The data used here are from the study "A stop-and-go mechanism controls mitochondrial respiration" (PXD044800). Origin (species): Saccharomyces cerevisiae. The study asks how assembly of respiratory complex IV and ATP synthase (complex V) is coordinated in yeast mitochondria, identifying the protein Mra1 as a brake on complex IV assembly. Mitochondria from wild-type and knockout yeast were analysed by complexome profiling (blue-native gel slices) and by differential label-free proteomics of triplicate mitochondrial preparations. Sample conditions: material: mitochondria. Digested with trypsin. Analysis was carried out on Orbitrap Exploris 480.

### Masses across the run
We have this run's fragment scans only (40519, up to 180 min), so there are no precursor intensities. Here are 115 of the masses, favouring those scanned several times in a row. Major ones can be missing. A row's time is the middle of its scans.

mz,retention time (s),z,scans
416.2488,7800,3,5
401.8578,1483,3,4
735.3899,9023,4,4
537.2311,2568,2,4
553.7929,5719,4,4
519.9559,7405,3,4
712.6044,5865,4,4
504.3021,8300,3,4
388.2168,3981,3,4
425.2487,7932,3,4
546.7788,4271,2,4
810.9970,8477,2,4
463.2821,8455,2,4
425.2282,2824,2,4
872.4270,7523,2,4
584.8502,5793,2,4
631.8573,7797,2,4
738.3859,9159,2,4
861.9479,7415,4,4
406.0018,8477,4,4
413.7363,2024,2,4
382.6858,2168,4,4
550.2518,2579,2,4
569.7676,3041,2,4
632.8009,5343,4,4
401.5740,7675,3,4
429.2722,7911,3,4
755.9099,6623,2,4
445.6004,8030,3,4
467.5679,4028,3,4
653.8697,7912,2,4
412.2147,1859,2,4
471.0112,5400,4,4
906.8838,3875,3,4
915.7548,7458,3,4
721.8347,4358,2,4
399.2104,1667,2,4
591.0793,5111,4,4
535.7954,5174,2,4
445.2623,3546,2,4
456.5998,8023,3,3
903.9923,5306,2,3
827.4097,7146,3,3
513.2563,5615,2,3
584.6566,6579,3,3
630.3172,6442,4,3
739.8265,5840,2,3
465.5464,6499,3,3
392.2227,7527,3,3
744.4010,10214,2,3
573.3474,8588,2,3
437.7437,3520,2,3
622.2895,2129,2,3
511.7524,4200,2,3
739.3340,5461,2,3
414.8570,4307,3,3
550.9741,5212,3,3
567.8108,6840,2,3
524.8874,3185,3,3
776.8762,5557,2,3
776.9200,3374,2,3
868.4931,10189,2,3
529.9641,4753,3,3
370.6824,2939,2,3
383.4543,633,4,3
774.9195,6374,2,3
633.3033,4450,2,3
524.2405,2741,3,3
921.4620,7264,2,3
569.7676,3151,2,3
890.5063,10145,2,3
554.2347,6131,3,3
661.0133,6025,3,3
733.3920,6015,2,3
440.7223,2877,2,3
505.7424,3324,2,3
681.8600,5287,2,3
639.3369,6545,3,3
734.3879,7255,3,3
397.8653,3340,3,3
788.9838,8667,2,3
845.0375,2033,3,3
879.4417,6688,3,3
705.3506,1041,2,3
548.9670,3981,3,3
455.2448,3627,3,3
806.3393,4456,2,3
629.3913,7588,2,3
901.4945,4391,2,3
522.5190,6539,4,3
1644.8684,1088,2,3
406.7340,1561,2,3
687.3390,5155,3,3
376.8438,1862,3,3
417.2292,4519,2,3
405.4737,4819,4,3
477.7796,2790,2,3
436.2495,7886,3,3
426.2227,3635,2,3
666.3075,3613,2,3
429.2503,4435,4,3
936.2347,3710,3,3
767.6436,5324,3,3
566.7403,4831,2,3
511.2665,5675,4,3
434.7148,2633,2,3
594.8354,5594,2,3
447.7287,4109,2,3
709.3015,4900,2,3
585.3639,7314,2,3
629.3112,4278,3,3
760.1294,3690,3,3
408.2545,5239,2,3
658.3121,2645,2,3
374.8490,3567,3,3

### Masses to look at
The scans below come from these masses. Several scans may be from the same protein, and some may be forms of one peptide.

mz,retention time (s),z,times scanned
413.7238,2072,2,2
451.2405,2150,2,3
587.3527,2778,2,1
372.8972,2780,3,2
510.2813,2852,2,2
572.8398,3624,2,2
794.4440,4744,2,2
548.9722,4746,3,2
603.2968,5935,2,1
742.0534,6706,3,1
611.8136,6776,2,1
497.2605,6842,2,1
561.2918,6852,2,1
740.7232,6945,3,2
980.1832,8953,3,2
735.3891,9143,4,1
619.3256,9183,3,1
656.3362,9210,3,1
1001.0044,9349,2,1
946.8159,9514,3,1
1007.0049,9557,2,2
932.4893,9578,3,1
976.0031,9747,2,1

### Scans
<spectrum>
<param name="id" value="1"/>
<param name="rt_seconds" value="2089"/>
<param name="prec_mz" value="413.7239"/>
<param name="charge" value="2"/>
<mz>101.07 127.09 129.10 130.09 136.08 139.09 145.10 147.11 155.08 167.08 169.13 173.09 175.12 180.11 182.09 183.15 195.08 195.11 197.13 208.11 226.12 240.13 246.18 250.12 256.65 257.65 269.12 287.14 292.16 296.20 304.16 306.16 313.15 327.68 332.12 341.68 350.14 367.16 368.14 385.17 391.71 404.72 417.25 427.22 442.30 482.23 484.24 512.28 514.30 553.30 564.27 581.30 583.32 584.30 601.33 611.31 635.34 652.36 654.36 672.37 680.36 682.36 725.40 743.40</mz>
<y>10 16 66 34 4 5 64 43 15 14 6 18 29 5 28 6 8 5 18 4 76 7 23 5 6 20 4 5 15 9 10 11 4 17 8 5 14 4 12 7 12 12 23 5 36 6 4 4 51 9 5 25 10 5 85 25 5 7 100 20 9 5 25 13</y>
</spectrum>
Peak assignments: none made
Peptide call: unknown

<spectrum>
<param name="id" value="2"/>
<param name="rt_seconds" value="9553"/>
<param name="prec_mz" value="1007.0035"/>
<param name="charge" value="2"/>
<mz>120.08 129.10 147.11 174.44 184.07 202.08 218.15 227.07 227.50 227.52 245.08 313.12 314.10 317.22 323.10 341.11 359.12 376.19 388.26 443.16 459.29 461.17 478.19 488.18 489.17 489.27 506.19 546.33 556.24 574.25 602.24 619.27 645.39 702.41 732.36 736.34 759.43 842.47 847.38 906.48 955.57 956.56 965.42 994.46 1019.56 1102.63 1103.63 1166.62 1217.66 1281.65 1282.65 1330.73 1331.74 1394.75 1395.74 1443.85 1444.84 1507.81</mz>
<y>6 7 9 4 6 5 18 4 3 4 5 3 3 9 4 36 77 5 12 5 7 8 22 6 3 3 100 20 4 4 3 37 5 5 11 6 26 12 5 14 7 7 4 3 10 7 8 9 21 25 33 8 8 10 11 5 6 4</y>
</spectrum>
Peak assignments: 147.11 = y1, 218.15 = y2, 317.22 = y3, 388.26 = y4, 459.29 = y5, 546.33 = y6, 645.39 = y7, 702.41 = y8, 759.43 = y9, 906.48 = y10, 1019.56 = y11, 1166.62 = y12, 1281.65 = y13, 1507.81 = y15, 245.08 = b2, 359.12 = b3, 506.19 = b4, 619.27 = b5, 732.36 = b6, 847.38 = b7, 994.46 = b8, 129.10 = y1-H2O, 842.47 = y10-CH4SO, 1102.63 = y12-CH4SO, 1217.66 = y13-CH4SO, 1330.73 = y14-CH4SO, 227.07 = b2-H2O, 341.11 = b3-H2O, 488.18 = b4-H2O, 602.24 = b5-NH3, 478.19 = a4, 184.07 = internal SN-H2O, 202.08 = internal SN, 376.19 = internal IDF, 489.27 = internal FLID, 120.08 = immonium F, 1103.63 = y12-CH4SO iso1, 1282.65 = y13 iso1, 1331.74 = y14-CH4SO iso1
Peptide call: (fo)-ESNFLIDFLM(ox)GGVSAAVAK 0.90
From: ADP,ATP carrier protein 2 (PET9, P18239)

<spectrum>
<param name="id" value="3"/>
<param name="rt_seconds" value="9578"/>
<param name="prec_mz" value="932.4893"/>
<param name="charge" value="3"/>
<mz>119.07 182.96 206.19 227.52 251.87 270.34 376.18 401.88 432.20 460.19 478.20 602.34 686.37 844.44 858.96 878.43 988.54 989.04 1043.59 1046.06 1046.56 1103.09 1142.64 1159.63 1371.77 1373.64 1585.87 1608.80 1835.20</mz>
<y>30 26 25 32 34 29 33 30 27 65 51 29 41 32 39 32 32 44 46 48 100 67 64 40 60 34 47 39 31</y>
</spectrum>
Peak assignments: 844.44 = y8, 1043.59 = y10, 1142.64 = y11, 1371.77 = y14, 988.54 = y20 2+, 1046.06 = y21 2+, 478.20 = b4, 460.19 = b4-H2O, 686.37 = b6-H2O, 989.04 = y20 2+ iso1, 1046.56 = y21 2+ iso1
Peptide call: ESNFLIDFLMGGVSAAVAKTAASPIER isolated at M+1 0.90
From: ADP,ATP carrier protein 2 (PET9, P18239)

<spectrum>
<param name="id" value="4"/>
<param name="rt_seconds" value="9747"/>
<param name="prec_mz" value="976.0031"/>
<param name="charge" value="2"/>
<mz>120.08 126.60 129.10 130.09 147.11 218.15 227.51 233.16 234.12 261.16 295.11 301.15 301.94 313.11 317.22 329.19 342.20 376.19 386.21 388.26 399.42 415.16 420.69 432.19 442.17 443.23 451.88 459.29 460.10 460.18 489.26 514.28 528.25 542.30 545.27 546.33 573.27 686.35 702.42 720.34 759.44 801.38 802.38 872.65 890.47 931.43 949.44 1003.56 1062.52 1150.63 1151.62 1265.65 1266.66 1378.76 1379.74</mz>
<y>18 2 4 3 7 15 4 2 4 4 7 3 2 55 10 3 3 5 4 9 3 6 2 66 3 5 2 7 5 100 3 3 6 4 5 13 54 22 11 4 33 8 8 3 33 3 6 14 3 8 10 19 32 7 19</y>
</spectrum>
Against scan 2, the neutral mass is about 62.00 Da lighter. Shared peaks include scan 2's y1, y2, y3, y4, y5, y6, y8 and y9.
Peak assignments: 147.11 = y1, 218.15 = y2, 317.22 = y3, 388.26 = y4, 459.29 = y5, 546.33 = y6, 702.42 = y8, 759.44 = y9, 890.47 = y10, 1003.56 = y11, 1150.63 = y12, 1265.65 = y13, 1378.76 = y14, 313.11 = b3, 460.18 = b4, 573.27 = b5, 686.35 = b6, 801.38 = b7, 129.10 = y1-H2O, 130.09 = y1-NH3, 295.11 = b3-H2O, 442.17 = b4-H2O, 931.43 = b8-NH3, 432.19 = a4, 233.16 = internal FL-CO, 261.16 = internal FL, 301.15 = internal GGVS, 376.19 = internal IDF, 120.08 = immonium F, 802.38 = b7 iso1
Peptide call: (pyro)-ESNFLIDFLMGGVSAAVAK 0.75
From: ADP,ATP carrier protein 2 (PET9, P18239), if the peptide is right

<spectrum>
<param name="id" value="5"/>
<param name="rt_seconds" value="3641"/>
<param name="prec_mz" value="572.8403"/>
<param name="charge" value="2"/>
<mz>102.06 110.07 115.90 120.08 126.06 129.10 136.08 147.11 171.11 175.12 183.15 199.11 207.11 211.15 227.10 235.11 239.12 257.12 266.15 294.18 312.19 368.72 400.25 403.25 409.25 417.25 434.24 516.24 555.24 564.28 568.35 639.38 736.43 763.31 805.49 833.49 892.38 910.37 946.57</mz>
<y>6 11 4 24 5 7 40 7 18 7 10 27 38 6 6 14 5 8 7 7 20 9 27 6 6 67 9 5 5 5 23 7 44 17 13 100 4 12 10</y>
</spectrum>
Peak assignments: 147.11 = y1, 400.25 = y3, 568.35 = y5, 639.38 = y6, 736.43 = y7, 368.72 = y7 2+, 833.49 = y8, 417.25 = y8 2+, 946.57 = y9, 199.11 = b2, 312.19 = b3, 409.25 = b4, 129.10 = y1-H2O, 294.18 = b3-H2O, 171.11 = a2, 183.15 = internal PL-CO, 211.15 = internal PL, 266.15 = internal PPA, 434.24 = internal PPAPA
Peptide call: TPLPPAPAPK(fo)K 0.90
From: ADP,ATP carrier protein 2 (PET9, P18239)

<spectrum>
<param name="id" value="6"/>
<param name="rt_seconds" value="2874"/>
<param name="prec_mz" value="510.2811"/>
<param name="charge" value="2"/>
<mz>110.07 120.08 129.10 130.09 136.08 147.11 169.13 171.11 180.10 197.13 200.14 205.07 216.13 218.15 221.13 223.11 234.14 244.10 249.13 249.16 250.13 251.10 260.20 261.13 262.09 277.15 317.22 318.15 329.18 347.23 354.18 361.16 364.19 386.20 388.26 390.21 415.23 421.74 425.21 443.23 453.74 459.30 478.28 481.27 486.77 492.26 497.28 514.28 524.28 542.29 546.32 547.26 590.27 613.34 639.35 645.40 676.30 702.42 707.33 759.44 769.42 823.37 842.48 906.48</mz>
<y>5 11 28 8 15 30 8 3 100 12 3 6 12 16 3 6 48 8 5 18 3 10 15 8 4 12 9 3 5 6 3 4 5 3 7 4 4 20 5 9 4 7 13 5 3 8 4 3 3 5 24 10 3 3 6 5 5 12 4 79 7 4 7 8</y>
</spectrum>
Against scan 2, this peptide measures about 993.44 Da lighter. Shared peaks include that scan's y3, y4, y5, y6, y7, y8, y9 and y10.
Peak assignments: 147.11 = y1, 218.15 = y2, 317.22 = y3, 388.26 = y4, 459.30 = y5, 546.32 = y6, 645.40 = y7, 702.42 = y8, 759.44 = y9, 906.48 = y10, 453.74 = y10 2+, 261.13 = b2, 318.15 = b3, 129.10 = y1-H2O, 130.09 = y1-NH3, 200.14 = y2-H2O, 842.48 = y10-CH4SO, 421.74 = y10-CH4SO 2+, 197.13 = b2-CH4SO, 639.35 = b8-CH4SO, 478.28 = p-CH4SO 2+, 262.09 = internal M(ox)GG, 329.18 = internal VSAA, 361.16 = internal M(ox)GGV
Peptide call: LM(ox)GGVSAAVAK 0.99
From: ADP,ATP carrier protein 2 (PET9, P18239)

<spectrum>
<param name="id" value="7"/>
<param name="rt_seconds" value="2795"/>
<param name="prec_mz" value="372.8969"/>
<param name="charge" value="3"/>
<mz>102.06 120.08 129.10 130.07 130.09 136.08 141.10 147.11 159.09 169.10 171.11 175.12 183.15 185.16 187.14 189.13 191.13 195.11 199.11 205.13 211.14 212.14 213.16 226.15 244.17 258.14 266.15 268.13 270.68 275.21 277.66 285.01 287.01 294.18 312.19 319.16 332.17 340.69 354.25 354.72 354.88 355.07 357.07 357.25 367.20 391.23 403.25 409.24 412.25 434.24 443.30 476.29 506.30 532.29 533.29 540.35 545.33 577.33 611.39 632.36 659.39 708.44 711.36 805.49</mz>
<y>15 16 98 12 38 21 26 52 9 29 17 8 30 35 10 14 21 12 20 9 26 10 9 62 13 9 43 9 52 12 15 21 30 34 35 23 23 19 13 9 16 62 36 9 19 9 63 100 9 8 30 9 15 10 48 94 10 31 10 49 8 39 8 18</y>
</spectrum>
Relative to scan 5, the neutral mass is about 28.00 Da lighter. Shared peaks include scan 5's b2, b3, b4 and y1. Moved by the same mass, divided by the ion's charge: that scan's y5 to 540.35, y6 to 611.39, y7 to 708.44, y7 2+ to 354.72, y8 to 805.49.
Peak assignments: 147.11 = y1, 275.21 = y2, 443.30 = y4, 540.35 = y5, 270.68 = y5 2+, 611.39 = y6, 708.44 = y7, 354.72 = y7 2+, 805.49 = y8, 403.25 = y8 2+, 199.11 = b2, 312.19 = b3, 409.24 = b4, 506.30 = b5, 577.33 = b6, 129.10 = y1-H2O, 130.09 = y1-NH3, 354.25 = y3-H2O, 294.18 = b3-H2O, 391.23 = b4-H2O, 171.11 = a2, 141.10 = internal PA-CO, 169.10 = internal PA, 183.15 = internal PL-CO, 195.11 = internal PP, 211.14 = internal PL, 226.15 = internal PK, 266.15 = internal PPA, 434.24 = internal PPAPA, 476.29 = internal PLPPA
Peptide call: TPLPPAPAPKK 0.99
From: ADP,ATP carrier protein 2 (PET9, P18239)

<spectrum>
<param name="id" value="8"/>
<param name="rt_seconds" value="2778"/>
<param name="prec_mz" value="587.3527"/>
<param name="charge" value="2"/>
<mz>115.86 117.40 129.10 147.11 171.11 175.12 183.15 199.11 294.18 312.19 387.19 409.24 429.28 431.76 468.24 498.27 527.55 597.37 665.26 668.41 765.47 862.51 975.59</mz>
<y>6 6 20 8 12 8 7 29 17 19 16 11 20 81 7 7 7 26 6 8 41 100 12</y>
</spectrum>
Relative to scan 7, this peptide measures about 57.02 Da heavier. The peaks in common include scan 7's b2, b3, b4 and y1. Moved by the same mass, divided by the ion's charge: scan 7's y5 to 597.37, y6 to 668.41, y7 to 765.47, y8 to 862.51, y8 2+ to 431.76.
Peak assignments: 147.11 = y1, 429.28 = y3, 597.37 = y5, 668.41 = y6, 765.47 = y7, 862.51 = y8, 431.76 = y8 2+, 975.59 = y9, 199.11 = b2, 312.19 = b3, 409.24 = b4, 129.10 = y1-H2O, 294.18 = b3-H2O, 171.11 = a2
Peptide call: TPLPPAPAPK(cam)K 0.75
From: ADP,ATP carrier protein 2 (PET9, P18239), if the peptide is right

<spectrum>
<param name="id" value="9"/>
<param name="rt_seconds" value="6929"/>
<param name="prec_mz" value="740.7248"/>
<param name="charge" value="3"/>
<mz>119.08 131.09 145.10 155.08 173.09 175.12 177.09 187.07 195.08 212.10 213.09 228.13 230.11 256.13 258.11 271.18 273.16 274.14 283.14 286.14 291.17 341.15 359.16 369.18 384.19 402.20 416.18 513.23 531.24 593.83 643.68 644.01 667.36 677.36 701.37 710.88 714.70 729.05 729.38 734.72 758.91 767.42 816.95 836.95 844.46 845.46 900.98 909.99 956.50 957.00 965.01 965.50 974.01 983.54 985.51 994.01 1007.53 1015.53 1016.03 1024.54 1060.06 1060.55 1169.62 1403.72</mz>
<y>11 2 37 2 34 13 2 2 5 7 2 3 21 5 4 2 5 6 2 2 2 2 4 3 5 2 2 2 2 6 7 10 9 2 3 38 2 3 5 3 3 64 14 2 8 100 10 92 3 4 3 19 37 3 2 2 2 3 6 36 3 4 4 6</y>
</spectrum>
Peak assignments: 175.12 = y1, 844.46 = y8, 593.83 = y10 2+, 667.36 = y11 2+, 710.88 = y12 2+, 767.42 = y13 2+, 816.95 = y14 2+, 845.46 = y15 2+, 909.99 = y16 2+, 974.01 = y17 2+, 1024.54 = y18 2+, 1060.06 = y19 2+, 173.09 = b2, 274.14 = b3, 402.20 = b4, 531.24 = b5, 271.18 = y2-NH3, 983.54 = y9-NH3, 1169.62 = y10-NH3, 1403.72 = y12-NH3, 758.91 = y13-NH3 2+, 836.95 = y15-NH3 2+, 900.98 = y16-H2O 2+, 965.01 = y17-H2O 2+, 965.50 = y17-NH3 2+, 1015.53 = y18-H2O 2+, 1016.03 = y18-NH3 2+, 155.08 = b2-H2O, 256.13 = b3-H2O, 384.19 = b4-H2O, 513.23 = b5-H2O, 145.10 = a2, 734.72 = p-H2O 3+, 187.07 = internal EG, 212.10 = internal TQ-H2O, 230.11 = internal TQ, 258.11 = internal QE, 286.14 = internal EGV, 341.15 = internal TQE-H2O, 359.16 = internal TQE, 416.18 = internal TQEG
Peptide call: TATQEGVISFWRGNTANVIR 0.99
From: ADP,ATP carrier protein 2 (PET9, P18239)

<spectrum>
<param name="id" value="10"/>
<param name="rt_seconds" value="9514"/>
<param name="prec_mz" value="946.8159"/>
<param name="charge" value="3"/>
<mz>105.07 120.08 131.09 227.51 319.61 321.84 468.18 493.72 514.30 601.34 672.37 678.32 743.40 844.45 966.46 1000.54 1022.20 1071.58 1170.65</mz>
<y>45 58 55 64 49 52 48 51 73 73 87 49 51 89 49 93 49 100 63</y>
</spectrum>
Peak assignments: 514.30 = y4, 601.34 = y5, 672.37 = y6, 743.40 = y7, 844.45 = y8, 1000.54 = y9, 1071.58 = y10, 1170.65 = y11, 966.46 = b8, 120.08 = immonium F
Peptide call: ESNFLIDFLM(ox)GGVSAAVAK(fo)TAASPIER 0.40
From: ADP,ATP carrier protein 2 (PET9, P18239), if the peptide is right

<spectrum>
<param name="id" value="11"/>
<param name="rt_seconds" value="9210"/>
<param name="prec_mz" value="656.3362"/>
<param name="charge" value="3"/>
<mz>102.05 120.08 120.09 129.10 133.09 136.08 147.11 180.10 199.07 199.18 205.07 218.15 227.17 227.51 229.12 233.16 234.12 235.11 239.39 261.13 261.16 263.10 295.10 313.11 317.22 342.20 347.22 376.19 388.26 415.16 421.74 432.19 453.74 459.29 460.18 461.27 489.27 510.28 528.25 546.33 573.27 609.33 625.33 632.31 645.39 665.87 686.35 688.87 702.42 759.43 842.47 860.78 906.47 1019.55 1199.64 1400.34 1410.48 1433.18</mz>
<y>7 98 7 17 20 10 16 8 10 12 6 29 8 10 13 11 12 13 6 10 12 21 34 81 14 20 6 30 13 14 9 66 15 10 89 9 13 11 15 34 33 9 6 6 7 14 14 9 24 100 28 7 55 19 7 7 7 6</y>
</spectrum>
Compared with scan 2, the neutral mass is about 46.01 Da lighter. Shared peaks include scan 2's y4, y5, y6, y7, y8, y9, y10 and y11. Shifted by that mass: that scan's b2 to 199.07, b3 to 313.11, b4 to 460.18, b5 to 573.27, b6 to 686.35.
Peak assignments: 147.11 = y1, 218.15 = y2, 317.22 = y3, 388.26 = y4, 459.29 = y5, 546.33 = y6, 645.39 = y7, 702.42 = y8, 759.43 = y9, 906.47 = y10, 453.74 = y10 2+, 1019.55 = y11, 510.28 = y11 2+, 199.07 = b2, 313.11 = b3, 460.18 = b4, 573.27 = b5, 686.35 = b6, 129.10 = y1-H2O, 842.47 = y10-CH4SO, 421.74 = y10-CH4SO 2+, 688.87 = y14-H2O 2+, 295.10 = b3-H2O, 432.19 = a4, 199.18 = internal LI-CO, 205.07 = internal M(ox)G, 227.17 = internal LI, 229.12 = internal ID, 233.16 = internal FL-CO, 235.11 = internal DF-CO, 261.13 = internal LM(ox), 261.16 = internal FL, 263.10 = internal DF, 342.20 = internal LID, 376.19 = internal IDF, 489.27 = internal FLID, 102.05 = immonium E, 120.08 = immonium F
Peptide call: (pyro)-ESNFLIDFLM(ox)GGVSAAVAK 0.75
From: ADP,ATP carrier protein 2 (PET9, P18239), if the peptide is right

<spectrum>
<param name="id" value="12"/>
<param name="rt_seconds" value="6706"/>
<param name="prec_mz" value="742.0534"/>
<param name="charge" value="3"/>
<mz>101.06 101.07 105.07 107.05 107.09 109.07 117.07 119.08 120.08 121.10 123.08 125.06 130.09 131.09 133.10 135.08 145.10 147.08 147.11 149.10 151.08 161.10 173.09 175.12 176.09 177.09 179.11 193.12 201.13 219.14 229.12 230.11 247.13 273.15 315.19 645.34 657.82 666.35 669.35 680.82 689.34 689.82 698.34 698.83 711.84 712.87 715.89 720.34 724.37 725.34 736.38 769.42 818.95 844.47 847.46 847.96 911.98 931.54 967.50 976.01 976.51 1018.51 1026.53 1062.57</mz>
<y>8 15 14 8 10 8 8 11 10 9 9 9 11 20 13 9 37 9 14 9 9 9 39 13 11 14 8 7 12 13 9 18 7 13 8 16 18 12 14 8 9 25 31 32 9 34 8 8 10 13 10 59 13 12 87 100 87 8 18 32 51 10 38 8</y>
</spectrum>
Compared with scan 9, this peptide measures about 3.99 Da heavier. Shared peaks include that scan's b2, y1 and y8. Moved by the same mass, divided by the ion's charge: scan 9's y11 2+ to 669.35, y12 2+ to 712.87, y13 2+ to 769.42, y14 2+ to 818.95, y15 2+ to 847.46.
Peak assignments: 175.12 = y1, 844.47 = y8, 669.35 = y11 2+, 712.87 = y12 2+, 769.42 = y13 2+, 818.95 = y14 2+, 847.46 = y15 2+, 911.98 = y16 2+, 976.01 = y17 2+, 1026.53 = y18 2+, 173.09 = b2, 967.50 = y17-NH3 2+, 145.10 = a2, 736.38 = p-NH3 3+, 230.11 = internal TQ, 101.07 = immonium Q, 120.08 = immonium F, 847.96 = y15 2+ iso1, 976.51 = y17 2+ iso1
Peptide call: TATQEGVISFW(kyn)RGNTANVIR 0.85
From: ADP,ATP carrier protein 2 (PET9, P18239)

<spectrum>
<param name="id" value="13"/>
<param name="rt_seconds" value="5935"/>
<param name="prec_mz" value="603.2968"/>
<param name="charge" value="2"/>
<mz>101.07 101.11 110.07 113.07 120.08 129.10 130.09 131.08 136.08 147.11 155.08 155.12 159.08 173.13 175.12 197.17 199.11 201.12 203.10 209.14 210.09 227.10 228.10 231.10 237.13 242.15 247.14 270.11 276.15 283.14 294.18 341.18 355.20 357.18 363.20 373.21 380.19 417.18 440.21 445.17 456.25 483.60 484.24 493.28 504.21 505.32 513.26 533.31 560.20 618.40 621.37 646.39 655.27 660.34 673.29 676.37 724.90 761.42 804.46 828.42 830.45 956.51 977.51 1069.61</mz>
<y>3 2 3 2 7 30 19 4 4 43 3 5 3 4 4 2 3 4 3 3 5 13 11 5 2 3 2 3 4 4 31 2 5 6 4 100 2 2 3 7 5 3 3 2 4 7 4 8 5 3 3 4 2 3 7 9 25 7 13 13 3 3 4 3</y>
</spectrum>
Peak assignments: 147.11 = y1, 294.18 = y2, 445.17 = y3, 560.20 = y4, 673.29 = y5, 363.20 = b3, 533.31 = b5, 646.39 = b6, 761.42 = b7, 129.10 = y1-H2O, 130.09 = y1-NH3, 655.27 = y5-H2O, 101.11 = a1, 505.32 = a5, 618.40 = a6, 242.15 = internal AGI, 120.08 = immonium F, 136.08 = immonium Y
Peptide call: KYAGILDC(triox)FK 0.90
From: ADP,ATP carrier protein 2 (PET9, P18239)

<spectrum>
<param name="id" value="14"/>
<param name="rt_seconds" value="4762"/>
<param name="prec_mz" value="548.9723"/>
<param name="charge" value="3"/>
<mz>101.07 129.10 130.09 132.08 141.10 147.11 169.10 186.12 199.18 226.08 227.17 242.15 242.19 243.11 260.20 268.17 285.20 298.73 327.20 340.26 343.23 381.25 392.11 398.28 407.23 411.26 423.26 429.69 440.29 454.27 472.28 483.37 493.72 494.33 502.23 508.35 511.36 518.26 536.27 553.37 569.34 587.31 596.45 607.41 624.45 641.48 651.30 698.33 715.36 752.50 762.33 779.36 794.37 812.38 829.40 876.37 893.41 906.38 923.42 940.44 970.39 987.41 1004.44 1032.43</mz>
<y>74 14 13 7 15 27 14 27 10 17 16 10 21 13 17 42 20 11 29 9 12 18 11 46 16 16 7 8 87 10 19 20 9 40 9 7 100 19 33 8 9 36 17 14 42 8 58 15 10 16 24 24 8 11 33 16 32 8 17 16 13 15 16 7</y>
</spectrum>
Peak assignments: 147.11 = y1, 260.20 = y2, 407.23 = y3, 536.27 = y4, 651.30 = y5, 779.36 = y6, 893.41 = y7, 285.20 = b2, 398.28 = b3, 511.36 = b4, 624.45 = b5, 752.50 = b6, 130.09 = y1-NH3, 242.19 = y2-H2O, 343.23 = y3-CH4SO, 472.28 = y4-CH4SO, 518.26 = y4-H2O, 587.31 = y5-CH4SO, 715.36 = y6-CH4SO, 762.33 = y6-NH3, 829.40 = y7-CH4SO, 876.37 = y7-NH3, 1004.44 = y8-NH3, 502.23 = y8-H2O 2+, 268.17 = b2-NH3, 381.25 = b3-NH3, 494.33 = b4-NH3, 607.41 = b5-NH3, 129.10 = a1, 483.37 = a4, 596.45 = a5, 199.18 = internal LL-CO, 227.17 = internal LL, 242.15 = internal IQ, 243.11 = internal QN, 340.26 = internal LLI, 392.11 = internal DEM(ox), 101.07 = immonium Q
Peptide call: (cam)-VKLLIQNQDEM(ox)LK 0.25; (cam)-VKILIQNQDEM(ox)IK 0.25; VK(cam)LLIQNQDEM(ox)LK 0.25
From: ADP,ATP carrier protein 2 (PET9, P18239) (or a close relative), if the peptide is right

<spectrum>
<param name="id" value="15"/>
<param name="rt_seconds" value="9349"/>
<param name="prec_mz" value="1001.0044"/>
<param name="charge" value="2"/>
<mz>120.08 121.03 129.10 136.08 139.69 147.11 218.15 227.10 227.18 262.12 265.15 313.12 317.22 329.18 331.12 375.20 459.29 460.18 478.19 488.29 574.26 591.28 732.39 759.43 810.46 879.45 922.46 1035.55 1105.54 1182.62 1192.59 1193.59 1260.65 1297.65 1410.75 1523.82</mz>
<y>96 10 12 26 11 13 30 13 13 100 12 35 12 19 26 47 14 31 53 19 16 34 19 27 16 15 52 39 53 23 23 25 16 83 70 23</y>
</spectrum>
Relative to scan 2, this peptide measures about 12.00 Da lighter. Recurring here: that scan's y1, y2, y3, y5 and y9.
Peak assignments: 147.11 = y1, 218.15 = y2, 317.22 = y3, 459.29 = y5, 759.43 = y9, 922.46 = y10, 1035.55 = y11, 1182.62 = y12, 1297.65 = y13, 1410.75 = y14, 1523.82 = y15, 331.12 = b3, 478.19 = b4, 591.28 = b5, 129.10 = y1-H2O, 313.12 = b3-H2O, 460.18 = b4-H2O, 574.26 = b5-NH3, 227.18 = internal LI, 262.12 = internal NF, 329.18 = internal VSAA, 375.20 = internal NFL, 488.29 = internal NFLI, 120.08 = immonium F
Peptide call: ESNFLIDFLM(diox)GGVSAAVAK 0.90
From: ADP,ATP carrier protein 2 (PET9, P18239)

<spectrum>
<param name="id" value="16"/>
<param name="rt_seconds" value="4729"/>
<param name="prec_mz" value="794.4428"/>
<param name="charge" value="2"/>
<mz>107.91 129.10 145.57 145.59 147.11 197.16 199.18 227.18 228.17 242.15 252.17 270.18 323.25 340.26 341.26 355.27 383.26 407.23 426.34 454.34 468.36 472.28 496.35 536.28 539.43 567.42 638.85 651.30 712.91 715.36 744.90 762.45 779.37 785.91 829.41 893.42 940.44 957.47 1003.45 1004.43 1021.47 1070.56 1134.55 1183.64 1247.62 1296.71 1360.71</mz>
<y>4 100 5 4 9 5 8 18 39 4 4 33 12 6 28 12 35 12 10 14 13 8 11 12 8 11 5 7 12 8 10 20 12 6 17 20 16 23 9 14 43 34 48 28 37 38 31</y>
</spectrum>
Peak assignments: 147.11 = y1, 407.23 = y3, 536.28 = y4, 651.30 = y5, 779.37 = y6, 893.42 = y7, 1021.47 = y8, 1134.55 = y9, 1247.62 = y10, 1360.71 = y11, 744.90 = y12 2+, 228.17 = b2, 341.26 = b3, 454.34 = b4, 567.42 = b5, 129.10 = y1-H2O, 472.28 = y4-CH4SO, 715.36 = y6-CH4SO, 829.41 = y7-CH4SO, 957.47 = y8-CH4SO, 1003.45 = y8-H2O, 1004.43 = y8-NH3, 1183.64 = y10-CH4SO, 712.91 = y12-CH4SO 2+, 323.25 = b3-H2O, 426.34 = a4, 539.43 = a5, 762.45 = p-CH4SO 2+, 199.18 = internal LL-CO, 227.18 = internal LL, 242.15 = internal IQ, 340.26 = internal LLI, 355.27 = internal KLL, 468.36 = internal KLLI
Peptide call: VKLLIQNQDEM(ox)LK 0.50; VKILIQNQDEM(ox)IK 0.50
These differ only by I and L, which have the same mass.
From: ADP,ATP carrier protein 2 (PET9, P18239) (or a close relative)

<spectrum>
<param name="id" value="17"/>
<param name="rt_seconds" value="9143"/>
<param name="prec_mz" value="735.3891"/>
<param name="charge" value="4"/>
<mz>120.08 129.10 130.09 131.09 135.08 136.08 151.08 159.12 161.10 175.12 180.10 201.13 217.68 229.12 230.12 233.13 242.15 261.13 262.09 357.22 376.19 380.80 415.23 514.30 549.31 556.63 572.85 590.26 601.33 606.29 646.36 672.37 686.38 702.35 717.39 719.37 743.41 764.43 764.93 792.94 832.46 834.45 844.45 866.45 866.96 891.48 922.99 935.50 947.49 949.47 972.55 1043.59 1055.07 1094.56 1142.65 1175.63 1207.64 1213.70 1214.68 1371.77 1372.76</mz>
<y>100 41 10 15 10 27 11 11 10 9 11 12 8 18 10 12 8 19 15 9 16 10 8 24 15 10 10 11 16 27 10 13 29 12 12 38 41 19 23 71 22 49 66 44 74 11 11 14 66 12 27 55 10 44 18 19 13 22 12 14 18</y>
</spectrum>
Peak assignments: 175.12 = y1, 514.30 = y4, 601.33 = y5, 672.37 = y6, 743.41 = y7, 844.45 = y8, 972.55 = y9, 1043.59 = y10, 1142.65 = y11, 1213.70 = y12, 1371.77 = y14, 686.38 = y14 2+, 764.43 = y16 2+, 792.94 = y17 2+, 866.45 = y18 2+, 922.99 = y19 2+, 230.12 = b4 2+, 606.29 = b5, 719.37 = b6, 832.46 = b7, 947.49 = b8, 1094.56 = b9, 1207.64 = b10, 702.35 = b6-NH3, 201.13 = internal ID-CO, 229.12 = internal ID, 242.15 = internal AAV, 261.13 = internal LM(ox), 262.09 = internal M(ox)GG, 376.19 = internal IDF, 120.08 = immonium F, 764.93 = y16 2+ iso1, 1372.76 = y14 iso1
Peptide call: KESNFLIDFLM(ox)GGVSAAVAKTAASPIER 0.99
From: ADP,ATP carrier protein 2 (PET9, P18239)

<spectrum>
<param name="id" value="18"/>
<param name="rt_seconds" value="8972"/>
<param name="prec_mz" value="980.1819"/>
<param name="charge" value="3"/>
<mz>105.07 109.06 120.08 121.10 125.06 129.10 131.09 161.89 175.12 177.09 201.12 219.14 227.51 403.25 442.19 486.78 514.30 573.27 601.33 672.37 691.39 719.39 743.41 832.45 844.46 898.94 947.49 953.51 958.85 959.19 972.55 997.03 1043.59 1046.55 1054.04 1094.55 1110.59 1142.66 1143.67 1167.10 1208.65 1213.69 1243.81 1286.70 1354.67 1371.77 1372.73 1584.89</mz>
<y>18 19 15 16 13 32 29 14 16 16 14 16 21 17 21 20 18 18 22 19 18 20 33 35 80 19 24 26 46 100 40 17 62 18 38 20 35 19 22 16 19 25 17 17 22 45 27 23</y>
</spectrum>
Same neutral mass as scan 17, in a different charge state, but 3 min earlier. Shared peaks include that scan's y6, y7, y8, y9, y10, y11, y12 and y14.
Peak assignments: 175.12 = y1, 514.30 = y4, 601.33 = y5, 672.37 = y6, 743.41 = y7, 844.46 = y8, 972.55 = y9, 486.78 = y9 2+, 1043.59 = y10, 1142.66 = y11, 1213.69 = y12, 1371.77 = y14, 1584.89 = y17, 1054.04 = y21 2+, 1110.59 = y22 2+, 832.45 = b7, 947.49 = b8, 1094.55 = b9, 1354.67 = b11, 898.94 = b17 2+, 442.19 = b4-NH3, 958.85 = p-CH4SO 3+, 120.08 = immonium F, 959.19 = p-CH4SO 3+ iso1, 1143.67 = y11 iso1
Peptide call: KESNFLIDFLM(ox)GGVSAAVAKTAASPIER 0.99
From: ADP,ATP carrier protein 2 (PET9, P18239)

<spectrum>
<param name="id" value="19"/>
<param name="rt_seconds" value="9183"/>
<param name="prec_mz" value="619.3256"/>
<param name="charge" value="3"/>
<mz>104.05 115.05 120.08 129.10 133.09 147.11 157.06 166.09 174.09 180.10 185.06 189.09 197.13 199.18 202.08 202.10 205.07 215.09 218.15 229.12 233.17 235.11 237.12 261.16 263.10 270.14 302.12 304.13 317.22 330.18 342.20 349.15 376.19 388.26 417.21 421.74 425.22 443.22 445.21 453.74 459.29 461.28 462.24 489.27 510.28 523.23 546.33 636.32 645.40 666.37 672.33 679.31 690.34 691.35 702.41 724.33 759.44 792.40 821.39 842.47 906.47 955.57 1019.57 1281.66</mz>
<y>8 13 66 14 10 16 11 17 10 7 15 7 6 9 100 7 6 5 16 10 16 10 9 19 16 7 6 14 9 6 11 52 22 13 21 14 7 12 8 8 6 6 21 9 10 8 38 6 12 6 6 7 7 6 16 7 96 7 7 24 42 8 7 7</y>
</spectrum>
Relative to scan 6, this peptide measures about 836.41 Da heavier. Recurring here: that scan's y4, y5, y6, y7, y8, y9, y10 and y10 2+.
Peak assignments: 147.11 = y1, 218.15 = y2, 317.22 = y3, 388.26 = y4, 459.29 = y5, 546.33 = y6, 645.40 = y7, 702.41 = y8, 759.44 = y9, 906.47 = y10, 453.74 = y10 2+, 1019.57 = y11, 510.28 = y11 2+, 1281.66 = y13, 202.08 = b2, 349.15 = b3, 462.24 = b4, 690.34 = b6, 129.10 = y1-H2O, 842.47 = y10-CH4SO, 421.74 = y10-CH4SO 2+, 185.06 = b2-NH3, 445.21 = b4-NH3, 174.09 = a2, 115.05 = internal GG, 205.07 = internal M(ox)G, 229.12 = internal ID, 233.17 = internal FL-CO, 235.11 = internal DF-CO, 261.16 = internal FL, 263.10 = internal DF, 342.20 = internal LID, 376.19 = internal IDF, 104.05 = immonium M, 120.08 = immonium F
Peptide call: SNFLIDFLM(ox)GGVSAAVAK 0.99
From: ADP,ATP carrier protein 2 (PET9, P18239)

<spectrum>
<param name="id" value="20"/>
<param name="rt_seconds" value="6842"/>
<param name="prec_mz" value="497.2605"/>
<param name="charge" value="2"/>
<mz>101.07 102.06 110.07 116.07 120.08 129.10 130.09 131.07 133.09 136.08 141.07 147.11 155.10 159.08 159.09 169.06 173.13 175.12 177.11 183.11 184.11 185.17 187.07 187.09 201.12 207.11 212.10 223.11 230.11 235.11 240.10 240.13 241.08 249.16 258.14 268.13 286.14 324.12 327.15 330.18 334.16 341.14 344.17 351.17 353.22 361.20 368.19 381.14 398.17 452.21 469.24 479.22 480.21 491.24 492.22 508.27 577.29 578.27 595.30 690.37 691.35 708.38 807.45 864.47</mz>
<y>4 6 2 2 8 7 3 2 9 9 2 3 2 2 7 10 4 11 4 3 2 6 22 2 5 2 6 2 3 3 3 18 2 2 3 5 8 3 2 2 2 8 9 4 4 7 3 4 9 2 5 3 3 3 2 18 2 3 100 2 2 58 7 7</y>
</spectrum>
Peak assignments: 175.12 = y1, 361.20 = y2, 508.27 = y3, 595.30 = y4, 708.38 = y5, 807.45 = y6, 864.47 = y7, 187.07 = b2, 286.14 = b3, 344.17 = y2-NH3, 491.24 = y3-NH3, 577.29 = y4-H2O, 578.27 = y4-NH3, 690.37 = y5-H2O, 691.35 = y5-NH3, 169.06 = b2-H2O, 268.13 = b3-H2O, 102.06 = a1, 159.08 = a2, 258.14 = a3, 173.13 = internal IS-CO, 183.11 = internal IS-H2O, 201.12 = internal IS, 207.11 = internal SF-CO, 235.11 = internal SF, 334.16 = internal FW, 120.08 = immonium F, 159.09 = immonium W
Peptide call: EGVISFWR 0.99
From: ADP,ATP carrier protein 2 (PET9, P18239)

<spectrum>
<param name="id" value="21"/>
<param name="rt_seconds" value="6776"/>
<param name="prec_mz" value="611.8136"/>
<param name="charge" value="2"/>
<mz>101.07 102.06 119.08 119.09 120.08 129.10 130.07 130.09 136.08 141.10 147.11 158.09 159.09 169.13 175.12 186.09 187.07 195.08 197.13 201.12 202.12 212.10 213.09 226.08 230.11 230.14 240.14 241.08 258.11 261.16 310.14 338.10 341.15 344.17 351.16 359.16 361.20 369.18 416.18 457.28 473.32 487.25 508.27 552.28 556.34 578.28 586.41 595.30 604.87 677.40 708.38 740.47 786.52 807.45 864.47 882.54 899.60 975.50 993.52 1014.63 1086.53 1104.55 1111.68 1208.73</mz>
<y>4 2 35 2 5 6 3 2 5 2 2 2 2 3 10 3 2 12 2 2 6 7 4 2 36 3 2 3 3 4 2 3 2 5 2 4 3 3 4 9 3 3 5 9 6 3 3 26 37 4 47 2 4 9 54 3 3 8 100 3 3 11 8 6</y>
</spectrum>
Compared with scan 20, this peptide measures about 229.11 Da heavier. The peaks in common include scan 20's y1, y2, y3, y4, y5, y6 and y7. Shifted by that mass: that scan's b2 to 416.18 (b4 here).
Peak assignments: 175.12 = y1, 361.20 = y2, 508.27 = y3, 595.30 = y4, 708.38 = y5, 807.45 = y6, 864.47 = y7, 993.52 = y8, 230.11 = b2, 359.16 = b3, 416.18 = b4, 158.09 = y1-NH3, 344.17 = y2-NH3, 578.28 = y4-NH3, 975.50 = y8-H2O, 1104.55 = y9-NH3, 552.28 = y9-H2O 2+, 212.10 = b2-H2O, 213.09 = b2-NH3, 341.15 = b3-H2O, 202.12 = a2, 187.07 = internal EG, 201.12 = internal IS, 258.11 = internal QE, 101.07 = immonium Q, 102.06 = immonium E, 120.08 = immonium F, 159.09 = immonium W
Peptide call: TQEGVISFWR 0.99
From: ADP,ATP carrier protein 2 (PET9, P18239)

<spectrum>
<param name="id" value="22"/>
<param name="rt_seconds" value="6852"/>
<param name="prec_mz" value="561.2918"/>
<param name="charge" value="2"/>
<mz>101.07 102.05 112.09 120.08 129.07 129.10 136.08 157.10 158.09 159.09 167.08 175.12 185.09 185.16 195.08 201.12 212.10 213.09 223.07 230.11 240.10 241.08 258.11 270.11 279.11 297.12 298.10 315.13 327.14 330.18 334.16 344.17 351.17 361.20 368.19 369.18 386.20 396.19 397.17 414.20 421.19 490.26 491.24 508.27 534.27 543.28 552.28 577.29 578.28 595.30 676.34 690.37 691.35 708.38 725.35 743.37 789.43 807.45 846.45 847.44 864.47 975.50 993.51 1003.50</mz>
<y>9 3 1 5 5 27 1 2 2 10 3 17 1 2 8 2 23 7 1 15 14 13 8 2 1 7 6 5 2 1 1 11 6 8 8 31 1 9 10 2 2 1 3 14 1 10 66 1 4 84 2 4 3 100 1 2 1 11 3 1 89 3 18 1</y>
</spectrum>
Relative to scan 21, this peptide measures about 101.04 Da lighter. Shared peaks include scan 21's y1, y2, y3, y4, y5, y6, y7 and y8. Shifted by that mass: scan 21's b3 to 258.11 (b2 here), b4 to 315.13 (b3 here).
Peak assignments: 175.12 = y1, 361.20 = y2, 508.27 = y3, 595.30 = y4, 708.38 = y5, 807.45 = y6, 864.47 = y7, 993.51 = y8, 258.11 = b2, 315.13 = b3, 414.20 = b4, 158.09 = y1-NH3, 344.17 = y2-NH3, 490.26 = y3-H2O, 491.24 = y3-NH3, 577.29 = y4-H2O, 578.28 = y4-NH3, 690.37 = y5-H2O, 691.35 = y5-NH3, 846.45 = y7-H2O, 847.44 = y7-NH3, 975.50 = y8-H2O, 240.10 = b2-H2O, 241.08 = b2-NH3, 297.12 = b3-H2O, 298.10 = b3-NH3, 396.19 = b4-H2O, 397.17 = b4-NH3, 743.37 = b7-H2O, 101.07 = a1, 230.11 = a2, 386.20 = a4, 552.28 = p-H2O 2+, 129.10 = internal GV-CO, 157.10 = internal GV, 201.12 = internal IS, 334.16 = internal FW, 421.19 = internal SFW, 534.27 = internal ISFW, 102.05 = immonium E, 112.09 = immonium R-NH3, 120.08 = immonium F, 159.09 = immonium W
Peptide call: QEGVISFWR 0.99
From: ADP,ATP carrier protein 2 (PET9, P18239)

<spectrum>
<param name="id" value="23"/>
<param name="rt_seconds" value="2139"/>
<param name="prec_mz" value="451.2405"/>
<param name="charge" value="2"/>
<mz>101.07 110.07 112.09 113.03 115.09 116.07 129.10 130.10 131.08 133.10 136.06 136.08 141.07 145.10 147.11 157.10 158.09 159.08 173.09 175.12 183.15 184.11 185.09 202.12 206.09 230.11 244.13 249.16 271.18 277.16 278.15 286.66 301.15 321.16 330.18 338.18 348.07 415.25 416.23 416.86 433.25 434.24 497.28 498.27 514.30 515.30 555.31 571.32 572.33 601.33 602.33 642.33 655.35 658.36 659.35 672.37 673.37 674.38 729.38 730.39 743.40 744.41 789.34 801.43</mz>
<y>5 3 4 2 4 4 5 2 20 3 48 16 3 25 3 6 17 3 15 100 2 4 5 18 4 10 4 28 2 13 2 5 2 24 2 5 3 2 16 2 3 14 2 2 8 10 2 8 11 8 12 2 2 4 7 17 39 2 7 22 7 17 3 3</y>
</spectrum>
Compared with scan 18, this peptide measures about 2037.06 Da lighter. The peaks in common include that scan's y1, y4, y5, y6 and y7.
Peak assignments: 175.12 = y1, 514.30 = y4, 601.33 = y5, 672.37 = y6, 743.40 = y7, 159.08 = b1, 230.11 = b2, 301.15 = b3, 158.09 = y1-NH3, 497.28 = y4-NH3, 131.08 = a1, 202.12 = a2, 112.09 = immonium R-NH3
Peptide call: (cam)-TAASPIER 0.85
From: ADP,ATP carrier protein 2 (PET9, P18239) (or a close relative)

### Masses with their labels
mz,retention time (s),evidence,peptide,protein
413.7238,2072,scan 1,no label,-
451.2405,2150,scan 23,(cam)-TAASPIER,PET9 (or a close relative)
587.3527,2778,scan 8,TPLPPAPAPK(cam)K (uncertain),"PET9, if the peptide is right"
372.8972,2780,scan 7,TPLPPAPAPKK,PET9
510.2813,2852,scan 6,LM(ox)GGVSAAVAK,PET9
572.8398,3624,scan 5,TPLPPAPAPK(fo)K,PET9
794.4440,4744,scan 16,VKLLIQNQDEM(ox)LK (I or L uncertain),PET9 (or a close relative)
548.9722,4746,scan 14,(cam)-VKLLIQNQDEM(ox)LK (only a guess),"PET9 (or a close relative), if the peptide is right"
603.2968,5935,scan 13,KYAGILDC(triox)FK,PET9
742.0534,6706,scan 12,TATQEGVISFW(kyn)RGNTANVIR,PET9
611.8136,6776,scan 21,TQEGVISFWR,PET9
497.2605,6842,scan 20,EGVISFWR,PET9
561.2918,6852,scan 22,QEGVISFWR,PET9
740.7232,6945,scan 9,TATQEGVISFWRGNTANVIR,PET9
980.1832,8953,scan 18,KESNFLIDFLM(ox)GGVSAAVAKTAASPIER,PET9
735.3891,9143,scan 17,KESNFLIDFLM(ox)GGVSAAVAKTAASPIER,PET9
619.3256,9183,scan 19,SNFLIDFLM(ox)GGVSAAVAK,PET9
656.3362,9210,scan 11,(pyro)-ESNFLIDFLM(ox)GGVSAAVAK (uncertain),"PET9, if the peptide is right"
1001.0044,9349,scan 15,ESNFLIDFLM(diox)GGVSAAVAK,PET9
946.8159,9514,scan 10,ESNFLIDFLM(ox)GGVSAAVAK(fo)TAASPIER (only a guess),"PET9, if the peptide is right"
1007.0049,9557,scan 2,(fo)-ESNFLIDFLM(ox)GGVSAAVAK,PET9
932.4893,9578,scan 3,ESNFLIDFLMGGVSAAVAKTAASPIER isolated at M+1,PET9
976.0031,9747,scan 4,(pyro)-ESNFLIDFLMGGVSAAVAK (uncertain),"PET9, if the peptide is right"

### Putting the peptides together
- Scans 2, 3, 5, 6, 7, 9, 12, 13, 15, 16, 17, 18, 19, 20, 21, 22 and 23: 13 peptides of ADP,ATP carrier protein 2 (PET9, P18239). These scans cover residues 9-59, 66-75 and 77-96 of its 318 residues. 2 of the peptides could also come from a close relative. Scans 4, 8, 10, 11 and 14 may belong here too.